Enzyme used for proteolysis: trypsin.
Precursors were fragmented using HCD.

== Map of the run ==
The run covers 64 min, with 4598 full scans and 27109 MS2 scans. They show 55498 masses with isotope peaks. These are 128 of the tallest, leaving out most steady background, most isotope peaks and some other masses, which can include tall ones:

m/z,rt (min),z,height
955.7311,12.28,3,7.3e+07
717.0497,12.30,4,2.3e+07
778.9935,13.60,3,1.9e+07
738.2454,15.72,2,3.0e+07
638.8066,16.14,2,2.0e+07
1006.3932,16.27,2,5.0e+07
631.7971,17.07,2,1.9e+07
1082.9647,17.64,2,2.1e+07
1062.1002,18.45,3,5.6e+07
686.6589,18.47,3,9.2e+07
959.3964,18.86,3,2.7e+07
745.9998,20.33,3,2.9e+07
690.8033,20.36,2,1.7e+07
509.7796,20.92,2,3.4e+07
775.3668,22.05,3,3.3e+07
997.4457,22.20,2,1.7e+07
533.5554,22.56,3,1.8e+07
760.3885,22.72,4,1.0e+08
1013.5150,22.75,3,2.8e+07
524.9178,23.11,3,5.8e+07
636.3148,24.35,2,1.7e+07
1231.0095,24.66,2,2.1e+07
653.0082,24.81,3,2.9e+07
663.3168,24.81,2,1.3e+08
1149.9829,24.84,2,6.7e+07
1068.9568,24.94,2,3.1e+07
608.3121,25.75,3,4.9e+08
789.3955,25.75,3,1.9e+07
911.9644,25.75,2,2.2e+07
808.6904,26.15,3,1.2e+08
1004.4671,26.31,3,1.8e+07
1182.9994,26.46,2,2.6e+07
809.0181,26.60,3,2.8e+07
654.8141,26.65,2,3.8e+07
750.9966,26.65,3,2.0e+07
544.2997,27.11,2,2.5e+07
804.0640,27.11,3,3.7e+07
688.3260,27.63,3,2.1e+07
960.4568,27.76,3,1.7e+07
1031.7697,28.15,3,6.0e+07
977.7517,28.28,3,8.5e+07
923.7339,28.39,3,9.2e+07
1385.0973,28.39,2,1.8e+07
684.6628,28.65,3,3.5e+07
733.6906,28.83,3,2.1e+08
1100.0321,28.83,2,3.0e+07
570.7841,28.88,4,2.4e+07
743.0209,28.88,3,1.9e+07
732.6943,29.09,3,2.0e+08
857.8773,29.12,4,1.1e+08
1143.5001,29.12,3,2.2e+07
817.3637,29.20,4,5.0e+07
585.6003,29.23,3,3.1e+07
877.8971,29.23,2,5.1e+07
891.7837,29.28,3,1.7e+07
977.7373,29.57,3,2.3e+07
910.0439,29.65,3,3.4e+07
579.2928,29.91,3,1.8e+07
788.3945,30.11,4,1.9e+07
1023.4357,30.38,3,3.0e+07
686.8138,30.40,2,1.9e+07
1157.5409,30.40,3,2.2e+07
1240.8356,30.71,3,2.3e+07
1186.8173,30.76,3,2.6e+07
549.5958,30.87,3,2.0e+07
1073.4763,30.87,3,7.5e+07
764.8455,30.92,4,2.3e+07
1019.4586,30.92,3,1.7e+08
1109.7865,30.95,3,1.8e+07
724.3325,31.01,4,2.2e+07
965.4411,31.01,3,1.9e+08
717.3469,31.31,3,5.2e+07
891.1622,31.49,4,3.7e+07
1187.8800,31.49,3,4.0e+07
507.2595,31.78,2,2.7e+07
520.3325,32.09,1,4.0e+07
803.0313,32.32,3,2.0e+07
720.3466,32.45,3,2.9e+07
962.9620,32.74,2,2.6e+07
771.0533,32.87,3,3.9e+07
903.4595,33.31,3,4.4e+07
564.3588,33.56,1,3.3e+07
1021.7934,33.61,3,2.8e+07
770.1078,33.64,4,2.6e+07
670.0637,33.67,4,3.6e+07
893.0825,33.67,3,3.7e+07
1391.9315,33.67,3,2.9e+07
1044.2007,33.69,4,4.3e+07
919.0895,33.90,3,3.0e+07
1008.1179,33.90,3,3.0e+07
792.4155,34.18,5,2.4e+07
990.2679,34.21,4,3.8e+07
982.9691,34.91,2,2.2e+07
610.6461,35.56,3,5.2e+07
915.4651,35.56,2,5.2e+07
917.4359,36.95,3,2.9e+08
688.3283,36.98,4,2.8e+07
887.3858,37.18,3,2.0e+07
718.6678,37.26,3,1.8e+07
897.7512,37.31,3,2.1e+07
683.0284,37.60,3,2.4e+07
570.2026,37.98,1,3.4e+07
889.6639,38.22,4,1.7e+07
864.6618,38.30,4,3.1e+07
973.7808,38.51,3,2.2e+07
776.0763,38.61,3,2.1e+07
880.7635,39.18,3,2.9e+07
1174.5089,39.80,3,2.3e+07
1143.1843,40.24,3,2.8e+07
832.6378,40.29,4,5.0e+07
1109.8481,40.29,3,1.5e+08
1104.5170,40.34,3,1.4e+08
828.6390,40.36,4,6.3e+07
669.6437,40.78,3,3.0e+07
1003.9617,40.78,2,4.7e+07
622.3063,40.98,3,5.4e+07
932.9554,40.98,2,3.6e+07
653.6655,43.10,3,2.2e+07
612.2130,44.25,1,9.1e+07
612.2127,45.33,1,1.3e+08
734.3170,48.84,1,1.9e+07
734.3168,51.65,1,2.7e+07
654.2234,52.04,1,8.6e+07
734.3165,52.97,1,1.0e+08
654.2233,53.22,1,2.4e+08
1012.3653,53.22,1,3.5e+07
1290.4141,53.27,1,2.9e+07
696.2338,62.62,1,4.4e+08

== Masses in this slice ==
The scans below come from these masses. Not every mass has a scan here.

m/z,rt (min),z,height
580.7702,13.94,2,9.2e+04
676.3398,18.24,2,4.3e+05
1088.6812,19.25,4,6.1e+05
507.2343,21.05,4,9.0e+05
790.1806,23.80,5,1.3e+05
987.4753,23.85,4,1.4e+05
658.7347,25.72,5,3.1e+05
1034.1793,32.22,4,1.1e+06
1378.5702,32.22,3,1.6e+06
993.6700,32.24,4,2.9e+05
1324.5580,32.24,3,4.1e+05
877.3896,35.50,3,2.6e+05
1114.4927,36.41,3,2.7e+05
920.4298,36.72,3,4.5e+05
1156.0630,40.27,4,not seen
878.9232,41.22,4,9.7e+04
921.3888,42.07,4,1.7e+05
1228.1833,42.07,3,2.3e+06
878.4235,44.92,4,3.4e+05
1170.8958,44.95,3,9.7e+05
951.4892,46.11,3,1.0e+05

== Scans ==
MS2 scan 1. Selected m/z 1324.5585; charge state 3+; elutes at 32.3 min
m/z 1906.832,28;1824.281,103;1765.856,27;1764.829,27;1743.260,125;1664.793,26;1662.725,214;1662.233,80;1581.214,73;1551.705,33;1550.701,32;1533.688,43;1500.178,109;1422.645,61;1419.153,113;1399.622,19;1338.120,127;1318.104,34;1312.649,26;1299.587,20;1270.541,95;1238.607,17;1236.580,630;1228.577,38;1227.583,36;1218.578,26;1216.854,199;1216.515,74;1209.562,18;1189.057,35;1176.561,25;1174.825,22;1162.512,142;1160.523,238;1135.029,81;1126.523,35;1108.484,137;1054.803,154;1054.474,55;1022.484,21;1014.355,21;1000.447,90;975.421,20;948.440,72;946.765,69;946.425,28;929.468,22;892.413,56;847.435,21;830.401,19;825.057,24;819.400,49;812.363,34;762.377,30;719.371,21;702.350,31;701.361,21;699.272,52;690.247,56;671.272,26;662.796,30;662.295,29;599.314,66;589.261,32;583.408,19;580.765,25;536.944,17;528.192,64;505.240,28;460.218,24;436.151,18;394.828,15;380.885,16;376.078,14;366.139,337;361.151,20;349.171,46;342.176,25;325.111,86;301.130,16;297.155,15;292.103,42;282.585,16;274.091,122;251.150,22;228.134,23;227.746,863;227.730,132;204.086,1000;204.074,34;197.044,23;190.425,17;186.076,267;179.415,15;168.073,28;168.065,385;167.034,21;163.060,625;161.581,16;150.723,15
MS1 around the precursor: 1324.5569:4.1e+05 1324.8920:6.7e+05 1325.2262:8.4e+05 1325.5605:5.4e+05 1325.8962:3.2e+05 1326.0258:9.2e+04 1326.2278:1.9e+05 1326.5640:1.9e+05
Match: AGVNYTLQVYPDEGYHISDK carrying about 1703 Da of N-glycan of unsettled composition (very likely)
Peak annotations: 168.065 = HexNAc-2H2O oxonium | 186.076 = HexNAc-H2O oxonium | 204.086 = HexNAc oxonium | 228.134 = b_3 | 251.150 = HI internal | 301.130 = YH internal | 342.176 = b_4 | 349.171 = y_3 | 366.139 = HexHexNAc oxonium | 505.240 = b_5 | 528.192 = Hex2HexNAc oxonium | 580.765 = y_10²⁺ | 589.261 = b_6-NH3 | 599.314 = y_5 | 662.295 = y_11²⁺ | 662.796 = y_11²⁺ iso1 | 699.272 = PDEGYH internal | 701.361 = b_7-H2O | 702.350 = b_7-NH3 | 719.371 = b_7 | 762.377 = y_6 | 819.400 = y_7 | 830.401 = b_8-NH3 | 847.435 = b_8 | 892.413 = Y2³⁺ | 929.468 = b_9-NH3 | 946.425 = Y3³⁺ | 946.765 = Y3³⁺ iso1 | 948.440 = y_8 | 1000.447 = Y4³⁺ | 1054.474 = Y5³⁺ | 1054.803 = Y5³⁺ iso1 | 1135.029 = Y0²⁺ | 1160.523 = y_10 | 1236.580 = Y1²⁺ | 1338.120 = Y2²⁺ | 1419.153 = Y3²⁺ | 1422.645 = y_12 | 1500.178 = Y4²⁺ | 1533.688 = y_13-NH3 | 1550.701 = y_13 | 1551.705 = y_13 iso1 | 1764.829 = y_15

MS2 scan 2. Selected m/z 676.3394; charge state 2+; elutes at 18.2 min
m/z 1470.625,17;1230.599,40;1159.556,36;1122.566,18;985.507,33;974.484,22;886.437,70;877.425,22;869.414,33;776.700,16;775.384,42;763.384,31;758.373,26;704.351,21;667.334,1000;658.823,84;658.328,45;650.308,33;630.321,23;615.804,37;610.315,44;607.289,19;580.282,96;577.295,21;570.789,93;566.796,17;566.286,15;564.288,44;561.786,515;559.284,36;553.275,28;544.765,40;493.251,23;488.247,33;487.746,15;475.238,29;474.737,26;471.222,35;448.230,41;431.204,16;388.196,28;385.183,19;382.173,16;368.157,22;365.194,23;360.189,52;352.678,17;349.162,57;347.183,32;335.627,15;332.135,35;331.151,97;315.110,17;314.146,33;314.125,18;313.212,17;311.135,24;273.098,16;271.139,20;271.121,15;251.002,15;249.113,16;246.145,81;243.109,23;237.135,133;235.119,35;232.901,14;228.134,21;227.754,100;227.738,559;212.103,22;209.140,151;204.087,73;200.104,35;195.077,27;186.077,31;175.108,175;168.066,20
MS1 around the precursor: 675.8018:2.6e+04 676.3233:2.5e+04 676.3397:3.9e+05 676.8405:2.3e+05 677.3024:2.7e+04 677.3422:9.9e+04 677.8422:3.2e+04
Match: GGGFRGGRGGGGGFR (very likely)
Peak annotations: 475.238 = b_5 | 493.251 = y_5 | 580.282 = b_14-H2O²⁺ | 607.289 = y_7 | 667.334 = precursor-H2O²⁺ | 763.384 = y_8 | 877.425 = y_10 | 1159.556 = b_14-H2O

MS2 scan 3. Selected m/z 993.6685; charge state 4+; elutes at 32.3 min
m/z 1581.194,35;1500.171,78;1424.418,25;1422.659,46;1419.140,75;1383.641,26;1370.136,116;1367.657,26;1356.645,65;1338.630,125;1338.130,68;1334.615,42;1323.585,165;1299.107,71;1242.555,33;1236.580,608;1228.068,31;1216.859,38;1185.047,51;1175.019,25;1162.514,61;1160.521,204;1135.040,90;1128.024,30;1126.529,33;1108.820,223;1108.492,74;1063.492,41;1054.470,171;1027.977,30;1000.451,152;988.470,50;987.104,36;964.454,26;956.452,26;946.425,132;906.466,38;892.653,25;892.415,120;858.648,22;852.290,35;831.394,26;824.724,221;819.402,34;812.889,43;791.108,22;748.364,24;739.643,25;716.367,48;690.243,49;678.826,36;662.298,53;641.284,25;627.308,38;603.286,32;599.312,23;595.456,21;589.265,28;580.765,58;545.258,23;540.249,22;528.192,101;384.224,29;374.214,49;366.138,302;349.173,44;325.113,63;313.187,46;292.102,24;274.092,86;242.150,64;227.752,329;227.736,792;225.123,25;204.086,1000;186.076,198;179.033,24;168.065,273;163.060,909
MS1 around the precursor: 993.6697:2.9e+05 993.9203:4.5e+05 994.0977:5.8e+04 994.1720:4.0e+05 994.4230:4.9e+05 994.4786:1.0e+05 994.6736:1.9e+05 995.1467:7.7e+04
Match: AGVNYTLQVYPDEGYHISDK plus an N-glycan near 1703 Da; its composition is open (very likely)
Peak annotations: 168.065 = HexNAc-2H2O oxonium | 186.076 = HexNAc-H2O oxonium | 204.086 = HexNAc oxonium | 242.150 = LQ internal | 349.173 = y_3 | 366.138 = HexHexNAc oxonium | 528.192 = Hex2HexNAc oxonium | 580.765 = y_10²⁺ | 589.265 = b_6-NH3 | 599.312 = y_5 | 662.298 = y_11²⁺ | 791.108 = Y5⁴⁺ | 819.402 = y_7 | 824.724 = Y1³⁺ | 892.415 = Y2³⁺ | 946.425 = Y3³⁺ | 964.454 = y_16²⁺ | 1000.451 = Y4³⁺ | 1054.470 = Y5³⁺ | 1135.040 = Y0²⁺ | 1160.521 = y_10 | 1236.580 = Y1²⁺ | 1323.585 = y_11 | 1338.130 = Y2²⁺ | 1338.630 = Y2²⁺ iso1 | 1419.140 = Y3²⁺ | 1422.659 = y_12 | 1500.171 = Y4²⁺ | 1581.194 = Y5²⁺

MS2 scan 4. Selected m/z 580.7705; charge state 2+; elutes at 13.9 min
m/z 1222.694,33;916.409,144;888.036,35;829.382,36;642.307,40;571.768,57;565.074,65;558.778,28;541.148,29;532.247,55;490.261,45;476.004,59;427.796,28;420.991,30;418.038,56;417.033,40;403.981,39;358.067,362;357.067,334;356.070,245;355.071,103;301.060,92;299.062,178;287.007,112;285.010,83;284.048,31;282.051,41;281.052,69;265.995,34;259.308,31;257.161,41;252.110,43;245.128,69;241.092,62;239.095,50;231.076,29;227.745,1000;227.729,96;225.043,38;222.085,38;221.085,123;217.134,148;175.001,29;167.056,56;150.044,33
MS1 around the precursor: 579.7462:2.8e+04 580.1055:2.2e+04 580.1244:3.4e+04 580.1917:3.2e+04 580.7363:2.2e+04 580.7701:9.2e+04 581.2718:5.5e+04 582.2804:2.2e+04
Match: FPSHEVDSSR (toss-up)
Peak annotations: 217.134 = a_2 | 245.128 = b_2 | 571.768 = precursor-H2O²⁺ | 829.382 = y_7 | 916.409 = y_8

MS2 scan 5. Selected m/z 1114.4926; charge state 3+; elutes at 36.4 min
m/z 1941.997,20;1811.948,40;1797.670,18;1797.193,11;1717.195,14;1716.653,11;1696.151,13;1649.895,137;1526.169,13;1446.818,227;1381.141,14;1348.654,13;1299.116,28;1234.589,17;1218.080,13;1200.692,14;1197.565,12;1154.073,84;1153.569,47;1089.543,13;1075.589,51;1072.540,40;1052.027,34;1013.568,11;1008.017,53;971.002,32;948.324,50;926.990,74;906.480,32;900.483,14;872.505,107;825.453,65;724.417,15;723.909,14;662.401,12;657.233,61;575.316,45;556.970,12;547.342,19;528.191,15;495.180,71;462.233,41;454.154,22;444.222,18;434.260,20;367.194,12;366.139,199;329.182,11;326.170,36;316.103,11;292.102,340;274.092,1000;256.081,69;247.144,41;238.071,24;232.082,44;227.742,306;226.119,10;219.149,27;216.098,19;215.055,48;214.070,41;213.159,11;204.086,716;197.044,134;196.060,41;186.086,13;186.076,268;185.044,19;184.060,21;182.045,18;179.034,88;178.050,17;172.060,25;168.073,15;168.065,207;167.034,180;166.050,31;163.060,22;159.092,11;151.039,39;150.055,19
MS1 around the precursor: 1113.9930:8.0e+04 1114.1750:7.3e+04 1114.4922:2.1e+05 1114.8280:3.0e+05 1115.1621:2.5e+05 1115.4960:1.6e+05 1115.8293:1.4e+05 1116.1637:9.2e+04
Match: VFSQIPEVITVSK with O-linked sugar of composition HexNAc2Hex2NeuAc4 (+1894.646 Da) (unlocalised) (very likely)
Peak annotations: 168.065 = HexNAc-2H2O oxonium | 186.076 = HexNAc-H2O oxonium | 204.086 = HexNAc oxonium | 213.159 = VI internal | 216.098 = SQ internal | 219.149 = a_2 | 247.144 = b_2 | 274.092 = NeuAc-H2O oxonium | 292.102 = NeuAc oxonium | 326.170 = PEV internal | 329.182 = SQI internal | 366.139 = HexHexNAc oxonium | 434.260 = y_4 | 444.222 = b_4-H2O | 462.233 = b_4 | 528.191 = Hex2HexNAc oxonium | 547.342 = y_5 | 575.316 = b_5 | 657.233 = HexHexNAcNeuAc oxonium | 723.909 = Y0²⁺ | 724.417 = Y0²⁺ iso1 | 825.453 = Y1²⁺ | 872.505 = y_8 | 900.483 = b_8 | 1013.568 = b_9 | 1200.692 = y_11 | 1446.818 = Y0 | 1649.895 = Y1

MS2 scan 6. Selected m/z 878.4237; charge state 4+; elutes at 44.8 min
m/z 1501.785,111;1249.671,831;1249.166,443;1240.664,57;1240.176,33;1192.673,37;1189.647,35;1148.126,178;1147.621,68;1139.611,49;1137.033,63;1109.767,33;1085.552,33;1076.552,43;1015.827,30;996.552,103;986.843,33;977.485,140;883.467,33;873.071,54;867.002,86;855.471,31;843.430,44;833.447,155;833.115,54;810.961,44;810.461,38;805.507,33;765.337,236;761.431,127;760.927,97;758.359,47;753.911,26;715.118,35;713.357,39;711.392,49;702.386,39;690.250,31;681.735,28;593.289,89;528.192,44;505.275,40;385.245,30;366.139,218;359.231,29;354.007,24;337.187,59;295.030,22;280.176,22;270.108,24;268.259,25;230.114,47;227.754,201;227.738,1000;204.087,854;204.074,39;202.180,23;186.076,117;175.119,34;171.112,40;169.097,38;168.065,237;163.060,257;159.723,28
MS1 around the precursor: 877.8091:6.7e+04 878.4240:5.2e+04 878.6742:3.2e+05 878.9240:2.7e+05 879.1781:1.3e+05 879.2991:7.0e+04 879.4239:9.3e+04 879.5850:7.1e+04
Match: GLLTFVDHLPVTQVVIGDTN[Glycan:HexNAc2Hex5]R (very likely)
Peak annotations: 168.065 = HexNAc-2H2O oxonium | 171.112 = b_2 | 175.119 = y_1 | 186.076 = HexNAc-H2O oxonium | 204.087 = HexNAc oxonium | 366.139 = HexHexNAc oxonium | 385.245 = b_4 | 528.192 = Hex2HexNAc oxonium | 702.386 = b_13-H2O²⁺ | 711.392 = b_13²⁺ | 760.927 = b_14²⁺ | 761.431 = b_14²⁺ iso1 | 810.461 = b_15²⁺ | 810.961 = b_15²⁺ iso1 | 833.115 = Y1³⁺ | 833.447 = Y1³⁺ iso1 | 855.471 = y_8-H2O | 867.002 = b_16²⁺ | 883.467 = b_8 | 996.552 = b_9 | 1085.552 = y_10-NH3 | 1147.621 = Y0²⁺ | 1148.126 = Y0²⁺ iso1 | 1192.673 = b_11 | 1249.166 = Y1²⁺ | 1249.671 = Y1²⁺ iso1

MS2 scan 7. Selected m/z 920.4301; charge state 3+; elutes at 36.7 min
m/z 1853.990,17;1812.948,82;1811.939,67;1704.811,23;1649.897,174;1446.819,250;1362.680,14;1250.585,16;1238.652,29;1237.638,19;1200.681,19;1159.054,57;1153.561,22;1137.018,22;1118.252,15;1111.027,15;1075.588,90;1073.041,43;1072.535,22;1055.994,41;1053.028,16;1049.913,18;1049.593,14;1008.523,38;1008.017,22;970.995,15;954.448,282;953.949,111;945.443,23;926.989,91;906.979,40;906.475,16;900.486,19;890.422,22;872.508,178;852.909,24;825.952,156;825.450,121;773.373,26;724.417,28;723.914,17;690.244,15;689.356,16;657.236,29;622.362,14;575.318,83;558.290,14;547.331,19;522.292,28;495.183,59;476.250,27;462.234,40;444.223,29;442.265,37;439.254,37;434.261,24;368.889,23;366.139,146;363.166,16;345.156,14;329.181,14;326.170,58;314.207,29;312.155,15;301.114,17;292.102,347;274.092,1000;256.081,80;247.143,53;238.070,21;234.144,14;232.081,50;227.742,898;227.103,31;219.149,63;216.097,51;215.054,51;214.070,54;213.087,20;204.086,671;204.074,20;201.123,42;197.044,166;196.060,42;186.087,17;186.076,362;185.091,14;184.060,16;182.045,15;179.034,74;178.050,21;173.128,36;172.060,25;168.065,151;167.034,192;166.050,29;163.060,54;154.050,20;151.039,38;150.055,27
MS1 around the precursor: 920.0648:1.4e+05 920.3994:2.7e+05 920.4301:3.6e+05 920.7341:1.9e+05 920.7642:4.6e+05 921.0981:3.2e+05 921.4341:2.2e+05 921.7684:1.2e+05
Match: VFSQIPEVITVSK and O-linked sugar of composition HexNAc2Hex2NeuAc2 (+1312.455 Da), position not fixed by the fragments (very likely)
Peak annotations: 168.065 = HexNAc-2H2O oxonium | 173.128 = TV-CO internal | 186.076 = HexNAc-H2O oxonium | 201.123 = TV internal | 204.086 = HexNAc oxonium | 216.097 = SQ internal | 219.149 = a_2 | 227.103 = PE internal | 234.144 = y_2 | 247.143 = b_2 | 274.092 = NeuAc-H2O oxonium | 292.102 = NeuAc oxonium | 314.207 = VIT internal | 326.170 = PEV internal | 329.181 = SQI internal | 345.156 = FSQ-H2O internal | 363.166 = FSQ internal | 366.139 = HexHexNAc oxonium | 434.261 = y_4 | 439.254 = IPEV internal | 444.223 = b_4-H2O | 462.234 = b_4 | 476.250 = FSQI internal | 558.290 = b_5-NH3 | 575.318 = b_5 | 657.236 = HexHexNAcNeuAc oxonium | 723.914 = Y0²⁺ | 724.417 = Y0²⁺ iso1 | 825.450 = Y1²⁺ | 825.952 = Y1²⁺ iso1 | 872.508 = y_8 | 900.486 = b_8 | 1200.681 = y_11 | 1446.819 = Y0 | 1649.897 = Y1

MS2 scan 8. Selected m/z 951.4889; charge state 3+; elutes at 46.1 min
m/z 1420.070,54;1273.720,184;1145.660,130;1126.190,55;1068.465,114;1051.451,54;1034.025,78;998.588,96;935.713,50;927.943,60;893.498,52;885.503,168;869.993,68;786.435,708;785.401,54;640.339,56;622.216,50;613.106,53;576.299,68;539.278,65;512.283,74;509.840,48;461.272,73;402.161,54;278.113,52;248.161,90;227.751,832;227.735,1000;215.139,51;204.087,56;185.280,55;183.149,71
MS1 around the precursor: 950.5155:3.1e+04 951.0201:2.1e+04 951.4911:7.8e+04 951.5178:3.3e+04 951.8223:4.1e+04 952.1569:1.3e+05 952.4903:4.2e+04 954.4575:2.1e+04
Match: YNTDAMTTAVALNNVQFLVPIDGGVTK (very likely)
Peak annotations: 248.161 = y_2 | 278.113 = b_2 | 402.161 = NTDA internal | 461.272 = y_5 | 539.278 = PIDGGV internal | 576.299 = y_6 | 786.435 = y_8 | 885.503 = y_9 | 998.588 = y_10 | 1068.465 = b_10 | 1145.660 = y_11 | 1273.720 = y_12

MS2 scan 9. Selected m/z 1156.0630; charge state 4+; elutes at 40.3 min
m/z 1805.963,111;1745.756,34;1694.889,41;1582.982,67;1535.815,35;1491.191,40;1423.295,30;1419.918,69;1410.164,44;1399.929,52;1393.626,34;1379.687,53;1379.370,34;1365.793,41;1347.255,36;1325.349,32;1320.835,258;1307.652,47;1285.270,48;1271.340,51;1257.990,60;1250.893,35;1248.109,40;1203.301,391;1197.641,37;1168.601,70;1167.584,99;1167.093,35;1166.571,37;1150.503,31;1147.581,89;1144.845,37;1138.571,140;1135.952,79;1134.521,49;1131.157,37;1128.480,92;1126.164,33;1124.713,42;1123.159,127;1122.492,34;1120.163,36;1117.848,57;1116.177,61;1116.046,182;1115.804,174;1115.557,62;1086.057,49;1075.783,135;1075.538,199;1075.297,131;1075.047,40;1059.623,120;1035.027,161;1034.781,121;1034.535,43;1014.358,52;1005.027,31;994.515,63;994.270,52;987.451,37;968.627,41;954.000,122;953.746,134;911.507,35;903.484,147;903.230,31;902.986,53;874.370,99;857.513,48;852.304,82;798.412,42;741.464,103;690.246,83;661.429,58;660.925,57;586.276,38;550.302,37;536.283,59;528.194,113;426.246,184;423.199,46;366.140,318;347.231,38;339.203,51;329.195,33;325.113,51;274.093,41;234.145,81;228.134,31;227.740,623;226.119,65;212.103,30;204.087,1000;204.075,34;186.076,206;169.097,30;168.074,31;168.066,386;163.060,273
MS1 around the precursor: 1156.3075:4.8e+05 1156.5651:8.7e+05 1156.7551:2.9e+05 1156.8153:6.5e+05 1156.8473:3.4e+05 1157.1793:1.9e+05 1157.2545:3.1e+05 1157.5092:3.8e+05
Match: VNMSEDC[Carbamidomethyl]PQILPSTHIYVPVGVVKPITLAAR carrying about 1216 Da of N-glycan of unsettled composition (very likely)
Peak annotations: 168.066 = HexNAc-2H2O oxonium | 186.076 = HexNAc-H2O oxonium | 204.087 = HexNAc oxonium | 339.203 = PQI internal | 366.140 = HexHexNAc oxonium | 423.199 = PSTH internal | 528.194 = Hex2HexNAc oxonium | 536.283 = PSTHI internal | 660.925 = y_13²⁺ | 661.429 = y_13²⁺ iso1 | 741.464 = y_7 | 968.627 = y_9 | 1034.535 = Y4⁴⁺ | 1034.781 = Y4⁴⁺ iso1 | 1035.027 = Y4⁴⁺ iso2 | 1059.623 = y_20²⁺ | 1075.047 = Y5⁴⁺ | 1075.297 = Y5⁴⁺ iso1 | 1116.177 = y_21²⁺ | 1124.713 = y_11 | 1203.301 = Y1³⁺ | 1285.270 = y_24²⁺ | 1320.835 = y_13 | 1419.918 = y_14 | 1535.815 = b_28-H2O²⁺ | 1582.982 = y_15

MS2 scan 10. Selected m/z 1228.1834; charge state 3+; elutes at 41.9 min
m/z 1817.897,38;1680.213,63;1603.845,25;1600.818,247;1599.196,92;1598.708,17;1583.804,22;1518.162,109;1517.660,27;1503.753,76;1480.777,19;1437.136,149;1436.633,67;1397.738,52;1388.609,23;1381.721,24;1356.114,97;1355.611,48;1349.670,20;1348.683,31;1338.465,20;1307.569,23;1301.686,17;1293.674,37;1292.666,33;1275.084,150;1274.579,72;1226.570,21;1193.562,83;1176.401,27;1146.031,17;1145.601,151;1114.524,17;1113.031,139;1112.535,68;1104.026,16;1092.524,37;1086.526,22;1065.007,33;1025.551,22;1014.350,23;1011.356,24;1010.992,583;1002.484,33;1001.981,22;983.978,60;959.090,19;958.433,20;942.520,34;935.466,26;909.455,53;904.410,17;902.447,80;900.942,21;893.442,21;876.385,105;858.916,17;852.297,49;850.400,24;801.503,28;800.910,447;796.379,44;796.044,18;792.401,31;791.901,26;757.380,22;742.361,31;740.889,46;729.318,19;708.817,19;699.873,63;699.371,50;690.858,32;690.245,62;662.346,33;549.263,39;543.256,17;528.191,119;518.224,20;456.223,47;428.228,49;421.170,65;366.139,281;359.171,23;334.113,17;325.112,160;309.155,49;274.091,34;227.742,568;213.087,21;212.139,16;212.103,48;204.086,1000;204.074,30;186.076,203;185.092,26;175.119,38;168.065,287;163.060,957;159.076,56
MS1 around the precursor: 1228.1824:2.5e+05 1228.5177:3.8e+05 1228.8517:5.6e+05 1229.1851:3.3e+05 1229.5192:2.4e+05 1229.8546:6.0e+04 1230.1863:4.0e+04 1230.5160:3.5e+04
Match: SAFDPPNFPIC[Carbamidomethyl]LLGN[Glycan:HexNAc2Hex9]R (very likely)
Peak annotations: 159.076 = b_2 | 168.065 = HexNAc-2H2O oxonium | 175.119 = y_1 | 186.076 = HexNAc-H2O oxonium | 204.086 = HexNAc oxonium | 309.155 = PPN internal | 359.171 = PNF internal | 366.139 = HexHexNAc oxonium | 421.170 = b_4 | 456.223 = PPNF internal | 518.224 = b_5 | 528.191 = Hex2HexNAc oxonium | 690.858 = y_12-NH3²⁺ | 699.371 = y_12²⁺ | 699.873 = y_12²⁺ iso1 | 729.318 = b_7 | 796.044 = Y3³⁺ | 796.379 = Y3³⁺ iso1 | 876.385 = b_8 | 909.455 = Y0²⁺ | 942.520 = y_8 | 1010.992 = Y1²⁺ | 1086.526 = b_10 | 1112.535 = Y2²⁺ | 1113.031 = Y2²⁺ iso1 | 1193.562 = Y3²⁺ | 1274.579 = Y4²⁺ | 1275.084 = Y4²⁺ iso1 | 1355.611 = Y5²⁺ | 1356.114 = Y5²⁺ iso1 | 1397.738 = y_12 | 1817.897 = Y0

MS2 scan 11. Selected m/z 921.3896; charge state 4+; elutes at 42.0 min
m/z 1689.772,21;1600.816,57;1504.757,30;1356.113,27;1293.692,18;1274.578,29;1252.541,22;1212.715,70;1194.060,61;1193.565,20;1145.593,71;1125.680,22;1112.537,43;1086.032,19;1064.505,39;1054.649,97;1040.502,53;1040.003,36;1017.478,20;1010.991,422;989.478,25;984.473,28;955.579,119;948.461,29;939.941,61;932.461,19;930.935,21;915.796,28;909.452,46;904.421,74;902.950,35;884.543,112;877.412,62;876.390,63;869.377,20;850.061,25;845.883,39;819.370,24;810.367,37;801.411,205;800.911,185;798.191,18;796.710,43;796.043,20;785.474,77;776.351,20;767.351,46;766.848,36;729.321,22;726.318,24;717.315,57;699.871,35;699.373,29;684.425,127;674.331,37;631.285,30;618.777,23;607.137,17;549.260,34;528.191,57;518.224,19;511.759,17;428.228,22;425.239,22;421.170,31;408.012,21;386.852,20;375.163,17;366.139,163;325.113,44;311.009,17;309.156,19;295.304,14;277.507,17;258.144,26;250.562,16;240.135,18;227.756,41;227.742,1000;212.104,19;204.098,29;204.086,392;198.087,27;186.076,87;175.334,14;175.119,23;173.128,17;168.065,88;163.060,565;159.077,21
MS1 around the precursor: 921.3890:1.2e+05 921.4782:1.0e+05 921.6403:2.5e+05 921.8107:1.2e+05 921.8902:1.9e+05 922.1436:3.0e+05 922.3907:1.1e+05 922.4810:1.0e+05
Match: SAFDPPNFPIC[Carbamidomethyl]LLGN[Glycan:HexNAc2Hex9]R (very likely)
Peak annotations: 159.077 = b_2 | 168.065 = HexNAc-2H2O oxonium | 175.119 = y_1 | 186.076 = HexNAc-H2O oxonium | 204.086 = HexNAc oxonium | 309.156 = PPN internal | 366.139 = HexHexNAc oxonium | 421.170 = b_4 | 518.224 = b_5 | 528.191 = Hex2HexNAc oxonium | 674.331 = Y1³⁺ | 699.373 = y_12²⁺ | 699.871 = y_12²⁺ iso1 | 729.321 = b_7 | 796.043 = Y3³⁺ | 850.061 = Y4³⁺ | 876.390 = b_8 | 909.452 = Y0²⁺ | 1010.991 = Y1²⁺ | 1112.537 = Y2²⁺ | 1193.565 = Y3²⁺ | 1274.578 = Y4²⁺

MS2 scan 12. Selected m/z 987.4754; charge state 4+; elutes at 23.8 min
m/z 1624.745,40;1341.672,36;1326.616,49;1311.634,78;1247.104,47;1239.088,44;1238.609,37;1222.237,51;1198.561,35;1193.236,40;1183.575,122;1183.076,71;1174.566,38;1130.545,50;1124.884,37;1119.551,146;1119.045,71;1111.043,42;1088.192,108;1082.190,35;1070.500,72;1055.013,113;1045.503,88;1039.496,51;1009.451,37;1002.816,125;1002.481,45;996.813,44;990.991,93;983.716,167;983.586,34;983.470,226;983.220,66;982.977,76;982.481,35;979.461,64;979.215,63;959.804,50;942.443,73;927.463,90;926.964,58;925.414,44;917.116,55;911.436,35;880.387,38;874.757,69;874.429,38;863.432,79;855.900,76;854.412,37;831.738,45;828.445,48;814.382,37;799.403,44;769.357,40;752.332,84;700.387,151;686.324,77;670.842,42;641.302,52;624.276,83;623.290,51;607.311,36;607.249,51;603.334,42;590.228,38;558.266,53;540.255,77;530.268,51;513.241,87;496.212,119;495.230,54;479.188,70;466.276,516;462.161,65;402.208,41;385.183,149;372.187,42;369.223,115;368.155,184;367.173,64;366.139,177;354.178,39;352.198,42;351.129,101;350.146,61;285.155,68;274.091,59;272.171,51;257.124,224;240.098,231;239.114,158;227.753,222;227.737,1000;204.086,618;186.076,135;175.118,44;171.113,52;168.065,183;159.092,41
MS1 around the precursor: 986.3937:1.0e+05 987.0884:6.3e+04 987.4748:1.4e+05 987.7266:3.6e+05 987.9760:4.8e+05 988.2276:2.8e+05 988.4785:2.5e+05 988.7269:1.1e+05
Match: GLNSWQQQQQQQQQQQQQQQQQQQQQPHPPPR (near certain)
Peak annotations: 159.092 = imm(W) | 171.113 = b_2 | 175.118 = y_1 | 272.171 = y_2 | 285.155 = b_3 | 352.198 = y_3-NH3 | 354.178 = b_4-H2O | 369.223 = y_3 | 372.187 = b_4 | 385.183 = QQQ internal | 466.276 = y_4 | 513.241 = QQQQ internal | 530.268 = a_5 | 540.255 = b_5-H2O | 558.266 = b_5 | 603.334 = y_5 | 670.842 = y_11²⁺ | 686.324 = b_6 | 700.387 = y_6 | 814.382 = b_7 | 828.445 = y_7 | 831.738 = y_20³⁺ | 854.412 = y_14-NH3²⁺ | 874.429 = y_21³⁺ | 874.757 = y_21³⁺ iso1 | 917.116 = y_22³⁺ | 925.414 = b_8-NH3 | 926.964 = y_15²⁺ | 927.463 = y_15²⁺ iso1 | 942.443 = b_8 | 959.804 = y_23³⁺ | 982.481 = y_16-NH3²⁺ | 982.977 = precursor-H2O⁴⁺ | 983.220 = precursor-NH3⁴⁺ | 983.470 = precursor-NH3⁴⁺ iso1 | 983.716 = precursor-NH3⁴⁺ iso2 | 990.991 = y_16²⁺ | 1002.481 = y_24³⁺ | 1002.816 = y_24³⁺ iso1 | 1055.013 = y_17²⁺ | 1070.500 = b_9 | 1119.045 = y_18²⁺ | 1119.551 = y_18²⁺ iso1 | 1130.545 = y_27³⁺ | 1174.566 = y_19-NH3²⁺ | 1183.076 = y_19²⁺ | 1183.575 = y_19²⁺ iso1 | 1198.561 = b_10 | 1247.104 = y_20²⁺ | 1326.616 = b_11

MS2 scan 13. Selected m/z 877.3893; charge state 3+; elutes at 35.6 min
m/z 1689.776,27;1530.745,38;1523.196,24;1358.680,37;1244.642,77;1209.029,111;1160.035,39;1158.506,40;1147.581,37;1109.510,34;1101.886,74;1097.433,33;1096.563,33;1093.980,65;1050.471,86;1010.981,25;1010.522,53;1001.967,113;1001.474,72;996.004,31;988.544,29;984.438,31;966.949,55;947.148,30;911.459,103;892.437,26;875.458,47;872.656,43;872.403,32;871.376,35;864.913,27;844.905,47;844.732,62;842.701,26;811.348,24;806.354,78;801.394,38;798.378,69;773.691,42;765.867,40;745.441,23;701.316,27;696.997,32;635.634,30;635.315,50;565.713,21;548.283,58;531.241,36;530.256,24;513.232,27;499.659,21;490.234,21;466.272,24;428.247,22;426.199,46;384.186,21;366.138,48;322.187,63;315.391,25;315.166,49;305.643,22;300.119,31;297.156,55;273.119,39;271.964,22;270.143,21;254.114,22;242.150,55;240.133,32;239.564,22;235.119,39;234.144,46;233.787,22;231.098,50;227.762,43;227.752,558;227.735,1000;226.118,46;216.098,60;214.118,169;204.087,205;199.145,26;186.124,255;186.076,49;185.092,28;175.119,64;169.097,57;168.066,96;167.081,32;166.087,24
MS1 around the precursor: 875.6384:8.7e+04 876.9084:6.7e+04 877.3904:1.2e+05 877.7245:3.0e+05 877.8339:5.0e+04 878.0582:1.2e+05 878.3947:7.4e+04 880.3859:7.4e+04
Match: NVTESPS[Phospho]FSAGDNPHVLYSPEFR (very likely)
Peak annotations: 175.119 = y_1 | 186.124 = a_2 | 214.118 = b_2 | 216.098 = SAG internal | 226.118 = y_3²⁺ | 297.156 = b_3-H2O | 315.166 = b_3 | 322.187 = y_2 | 426.199 = b_4-H2O | 513.232 = b_5-H2O | 531.241 = b_5 | 548.283 = y_4 | 635.315 = y_5 | 765.867 = y_13²⁺ | 798.378 = y_6 | 801.394 = y_14²⁺ | 806.354 = y_21³⁺ | 844.732 = precursor-H3PO4³⁺ | 844.905 = y_15²⁺ | 911.459 = y_7 | 1001.474 = y_18-H3PO4²⁺ | 1001.967 = y_18-H3PO4²⁺ iso1 | 1010.522 = y_8 | 1050.471 = y_18²⁺ | 1093.980 = y_19²⁺ | 1109.510 = y_20-H3PO4²⁺ | 1147.581 = y_9 | 1158.506 = y_20²⁺ | 1160.035 = y_21-H3PO4²⁺ | 1209.029 = y_21²⁺ | 1244.642 = y_10 | 1358.680 = y_11 | 1530.745 = y_13

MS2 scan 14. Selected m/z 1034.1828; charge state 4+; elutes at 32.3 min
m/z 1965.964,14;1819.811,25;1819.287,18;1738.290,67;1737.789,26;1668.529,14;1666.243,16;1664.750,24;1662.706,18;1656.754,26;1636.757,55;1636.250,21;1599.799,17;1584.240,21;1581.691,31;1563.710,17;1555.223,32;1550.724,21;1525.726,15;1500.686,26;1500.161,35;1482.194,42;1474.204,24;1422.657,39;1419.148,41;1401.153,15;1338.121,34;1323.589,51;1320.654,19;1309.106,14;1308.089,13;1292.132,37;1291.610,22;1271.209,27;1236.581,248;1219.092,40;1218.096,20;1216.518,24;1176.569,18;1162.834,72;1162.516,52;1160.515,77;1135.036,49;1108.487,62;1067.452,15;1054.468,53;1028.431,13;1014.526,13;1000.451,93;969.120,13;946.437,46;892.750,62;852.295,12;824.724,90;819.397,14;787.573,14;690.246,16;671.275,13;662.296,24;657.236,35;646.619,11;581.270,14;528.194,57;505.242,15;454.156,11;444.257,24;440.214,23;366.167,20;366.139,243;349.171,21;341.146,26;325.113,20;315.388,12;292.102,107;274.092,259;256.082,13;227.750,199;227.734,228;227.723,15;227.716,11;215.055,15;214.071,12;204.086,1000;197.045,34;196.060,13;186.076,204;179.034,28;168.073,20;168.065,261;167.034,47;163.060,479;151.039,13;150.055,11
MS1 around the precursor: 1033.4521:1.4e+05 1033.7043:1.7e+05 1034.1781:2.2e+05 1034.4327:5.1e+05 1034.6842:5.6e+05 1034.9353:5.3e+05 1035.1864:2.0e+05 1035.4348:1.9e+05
Match: AGVNYTLQVYPDEGYHISDK plus an N-glycan near 1865 Da; its composition is open (very likely)
Peak annotations: 168.065 = HexNAc-2H2O oxonium | 186.076 = HexNAc-H2O oxonium | 204.086 = HexNAc oxonium | 349.171 = y_3 | 366.139 = HexHexNAc oxonium | 505.242 = b_5 | 528.194 = Hex2HexNAc oxonium | 662.296 = y_11²⁺ | 819.397 = y_7 | 824.724 = Y1³⁺ | 946.437 = Y3³⁺ | 1000.451 = Y4³⁺ | 1054.468 = Y5³⁺ | 1135.036 = Y0²⁺ | 1160.515 = y_10 | 1236.581 = Y1²⁺ | 1323.589 = y_11 | 1338.121 = Y2²⁺ | 1419.148 = Y3²⁺ | 1422.657 = y_12 | 1500.161 = Y4²⁺ | 1550.724 = y_13

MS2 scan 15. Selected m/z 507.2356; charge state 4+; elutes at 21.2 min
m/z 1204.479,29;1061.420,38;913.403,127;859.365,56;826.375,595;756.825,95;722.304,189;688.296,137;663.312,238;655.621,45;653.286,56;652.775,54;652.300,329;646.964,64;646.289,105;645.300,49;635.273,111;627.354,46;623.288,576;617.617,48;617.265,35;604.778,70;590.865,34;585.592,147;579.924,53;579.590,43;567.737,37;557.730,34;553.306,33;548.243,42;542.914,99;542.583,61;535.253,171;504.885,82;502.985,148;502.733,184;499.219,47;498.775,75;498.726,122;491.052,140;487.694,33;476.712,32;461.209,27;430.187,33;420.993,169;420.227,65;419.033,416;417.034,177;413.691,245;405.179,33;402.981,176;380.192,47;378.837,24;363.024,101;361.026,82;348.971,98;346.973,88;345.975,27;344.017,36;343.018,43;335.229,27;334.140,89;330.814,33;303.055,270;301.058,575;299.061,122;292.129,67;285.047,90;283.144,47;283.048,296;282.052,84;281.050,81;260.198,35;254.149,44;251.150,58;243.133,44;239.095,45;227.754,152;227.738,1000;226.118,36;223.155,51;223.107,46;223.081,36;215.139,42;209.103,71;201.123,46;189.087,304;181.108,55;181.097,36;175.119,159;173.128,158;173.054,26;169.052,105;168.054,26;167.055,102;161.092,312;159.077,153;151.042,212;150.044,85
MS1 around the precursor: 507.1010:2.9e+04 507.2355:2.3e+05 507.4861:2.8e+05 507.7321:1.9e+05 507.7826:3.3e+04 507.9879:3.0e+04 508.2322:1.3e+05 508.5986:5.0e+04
Match: ASLELHAATASDHSSSGNDR (near certain)
Peak annotations: 159.077 = b_2 | 175.119 = y_1 | 254.149 = b_3-H2O | 380.192 = ELH internal | 430.187 = y_8²⁺ | 461.209 = y_4 | 487.694 = y_9²⁺ | 502.733 = precursor-H2O⁴⁺ | 502.985 = precursor-NH3⁴⁺ | 504.885 = y_15³⁺ | 542.583 = y_16³⁺ | 542.914 = y_16³⁺ iso1 | 548.243 = y_5 | 557.730 = y_11-H2O²⁺ | 585.592 = y_17³⁺ | 617.265 = y_12²⁺ | 623.288 = y_18³⁺ | 635.273 = y_6 | 652.300 = y_19³⁺ | 652.775 = y_13²⁺ | 688.296 = y_14²⁺ | 722.304 = y_7 | 756.825 = y_15²⁺ | 859.365 = y_8 | 1061.420 = y_10

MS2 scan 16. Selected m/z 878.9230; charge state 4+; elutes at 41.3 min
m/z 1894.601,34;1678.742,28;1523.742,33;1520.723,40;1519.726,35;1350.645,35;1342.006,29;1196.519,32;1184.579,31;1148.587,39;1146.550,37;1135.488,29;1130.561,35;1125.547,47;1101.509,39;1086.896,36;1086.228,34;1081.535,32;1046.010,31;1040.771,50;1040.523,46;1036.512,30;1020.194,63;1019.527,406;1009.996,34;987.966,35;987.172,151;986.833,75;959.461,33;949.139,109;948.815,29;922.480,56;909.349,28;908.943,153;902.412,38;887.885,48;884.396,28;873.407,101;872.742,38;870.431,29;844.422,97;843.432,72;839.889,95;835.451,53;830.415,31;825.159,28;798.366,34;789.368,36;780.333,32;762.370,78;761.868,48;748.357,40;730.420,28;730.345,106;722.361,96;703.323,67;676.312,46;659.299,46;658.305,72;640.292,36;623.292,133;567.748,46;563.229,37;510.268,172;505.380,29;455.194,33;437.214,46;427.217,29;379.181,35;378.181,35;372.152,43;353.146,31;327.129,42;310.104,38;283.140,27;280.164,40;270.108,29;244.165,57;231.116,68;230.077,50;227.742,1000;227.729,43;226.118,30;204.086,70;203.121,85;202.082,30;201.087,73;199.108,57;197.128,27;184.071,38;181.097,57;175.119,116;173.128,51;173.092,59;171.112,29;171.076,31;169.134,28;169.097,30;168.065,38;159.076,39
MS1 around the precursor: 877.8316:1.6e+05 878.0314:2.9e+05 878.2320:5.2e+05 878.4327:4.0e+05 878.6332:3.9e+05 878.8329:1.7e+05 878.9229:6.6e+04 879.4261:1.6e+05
Match: AESTSSISSTNSLSAATTPTVENEQPSLVWFDR (very likely)
Peak annotations: 173.092 = a_2 | 175.119 = y_1 | 201.087 = b_2 | 270.108 = b_3-H2O | 372.152 = NEQ internal | 427.217 = PTVE internal | 437.214 = y_3 | 510.268 = y_8²⁺ | 563.229 = b_6 | 623.292 = y_4 | 658.305 = b_7-H2O | 676.312 = b_7 | 722.361 = y_5 | 835.451 = y_6 | 908.943 = y_15²⁺ | 922.480 = y_7 | 959.461 = y_16²⁺ | 1009.996 = y_17²⁺ | 1019.527 = y_8 | 1036.512 = y_18-H2O²⁺ | 1130.561 = y_9-NH3 | 1519.726 = y_12 | 1520.723 = y_12 iso1

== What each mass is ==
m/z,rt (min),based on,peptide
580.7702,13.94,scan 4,FPSHEVDSSR (uncertain)
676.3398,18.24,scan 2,GGGFRGGRGGGGGFR
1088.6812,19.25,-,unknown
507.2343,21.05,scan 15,ASLELHAATASDHSSSGNDR
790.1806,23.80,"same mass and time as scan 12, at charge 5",GLNSWQQQQQQQQQQQQQQQQQQQQQPHPPPR
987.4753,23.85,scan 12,GLNSWQQQQQQQQQQQQQQQQQQQQQPHPPPR
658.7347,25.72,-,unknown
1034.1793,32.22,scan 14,AGVNYTLQVYPDEGYHISDK plus an N-glycan near 1865 Da; its composition is open
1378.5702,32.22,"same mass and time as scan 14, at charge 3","AGVNYTLQVYPDEGYHISDK, glycosylated (about 1865 Da of glycan, composition uncertain)"
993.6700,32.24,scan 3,"AGVNYTLQVYPDEGYHISDK, glycosylated (about 1703 Da of glycan, composition uncertain)"
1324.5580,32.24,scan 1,"AGVNYTLQVYPDEGYHISDK, glycosylated (about 1703 Da of glycan, composition uncertain)"
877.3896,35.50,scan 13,NVTESPS[Phospho]FSAGDNPHVLYSPEFR
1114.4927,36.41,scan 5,"VFSQIPEVITVSK and O-linked sugar of composition HexNAc2Hex2NeuAc4 (+1894.646 Da), position not fixed by the fragments"
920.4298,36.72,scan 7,VFSQIPEVITVSK with O-linked sugar of composition HexNAc2Hex2NeuAc2 (+1312.455 Da) (unlocalised)
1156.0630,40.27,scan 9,VNMSEDC[Carbamidomethyl]PQILPSTHIYVPVGVVKPITLAAR carrying about 1216 Da of N-glycan of unsettled composition
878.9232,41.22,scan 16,AESTSSISSTNSLSAATTPTVENEQPSLVWFDR
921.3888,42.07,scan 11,SAFDPPNFPIC[Carbamidomethyl]LLGN[Glycan:HexNAc2Hex9]R
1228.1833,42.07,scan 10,SAFDPPNFPIC[Carbamidomethyl]LLGN[Glycan:HexNAc2Hex9]R
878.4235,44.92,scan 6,GLLTFVDHLPVTQVVIGDTN[Glycan:HexNAc2Hex5]R
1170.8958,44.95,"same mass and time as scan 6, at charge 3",GLLTFVDHLPVTQVVIGDTN[Glycan:HexNAc2Hex5]R
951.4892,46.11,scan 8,YNTDAMTTAVALNNVQFLVPIDGGVTK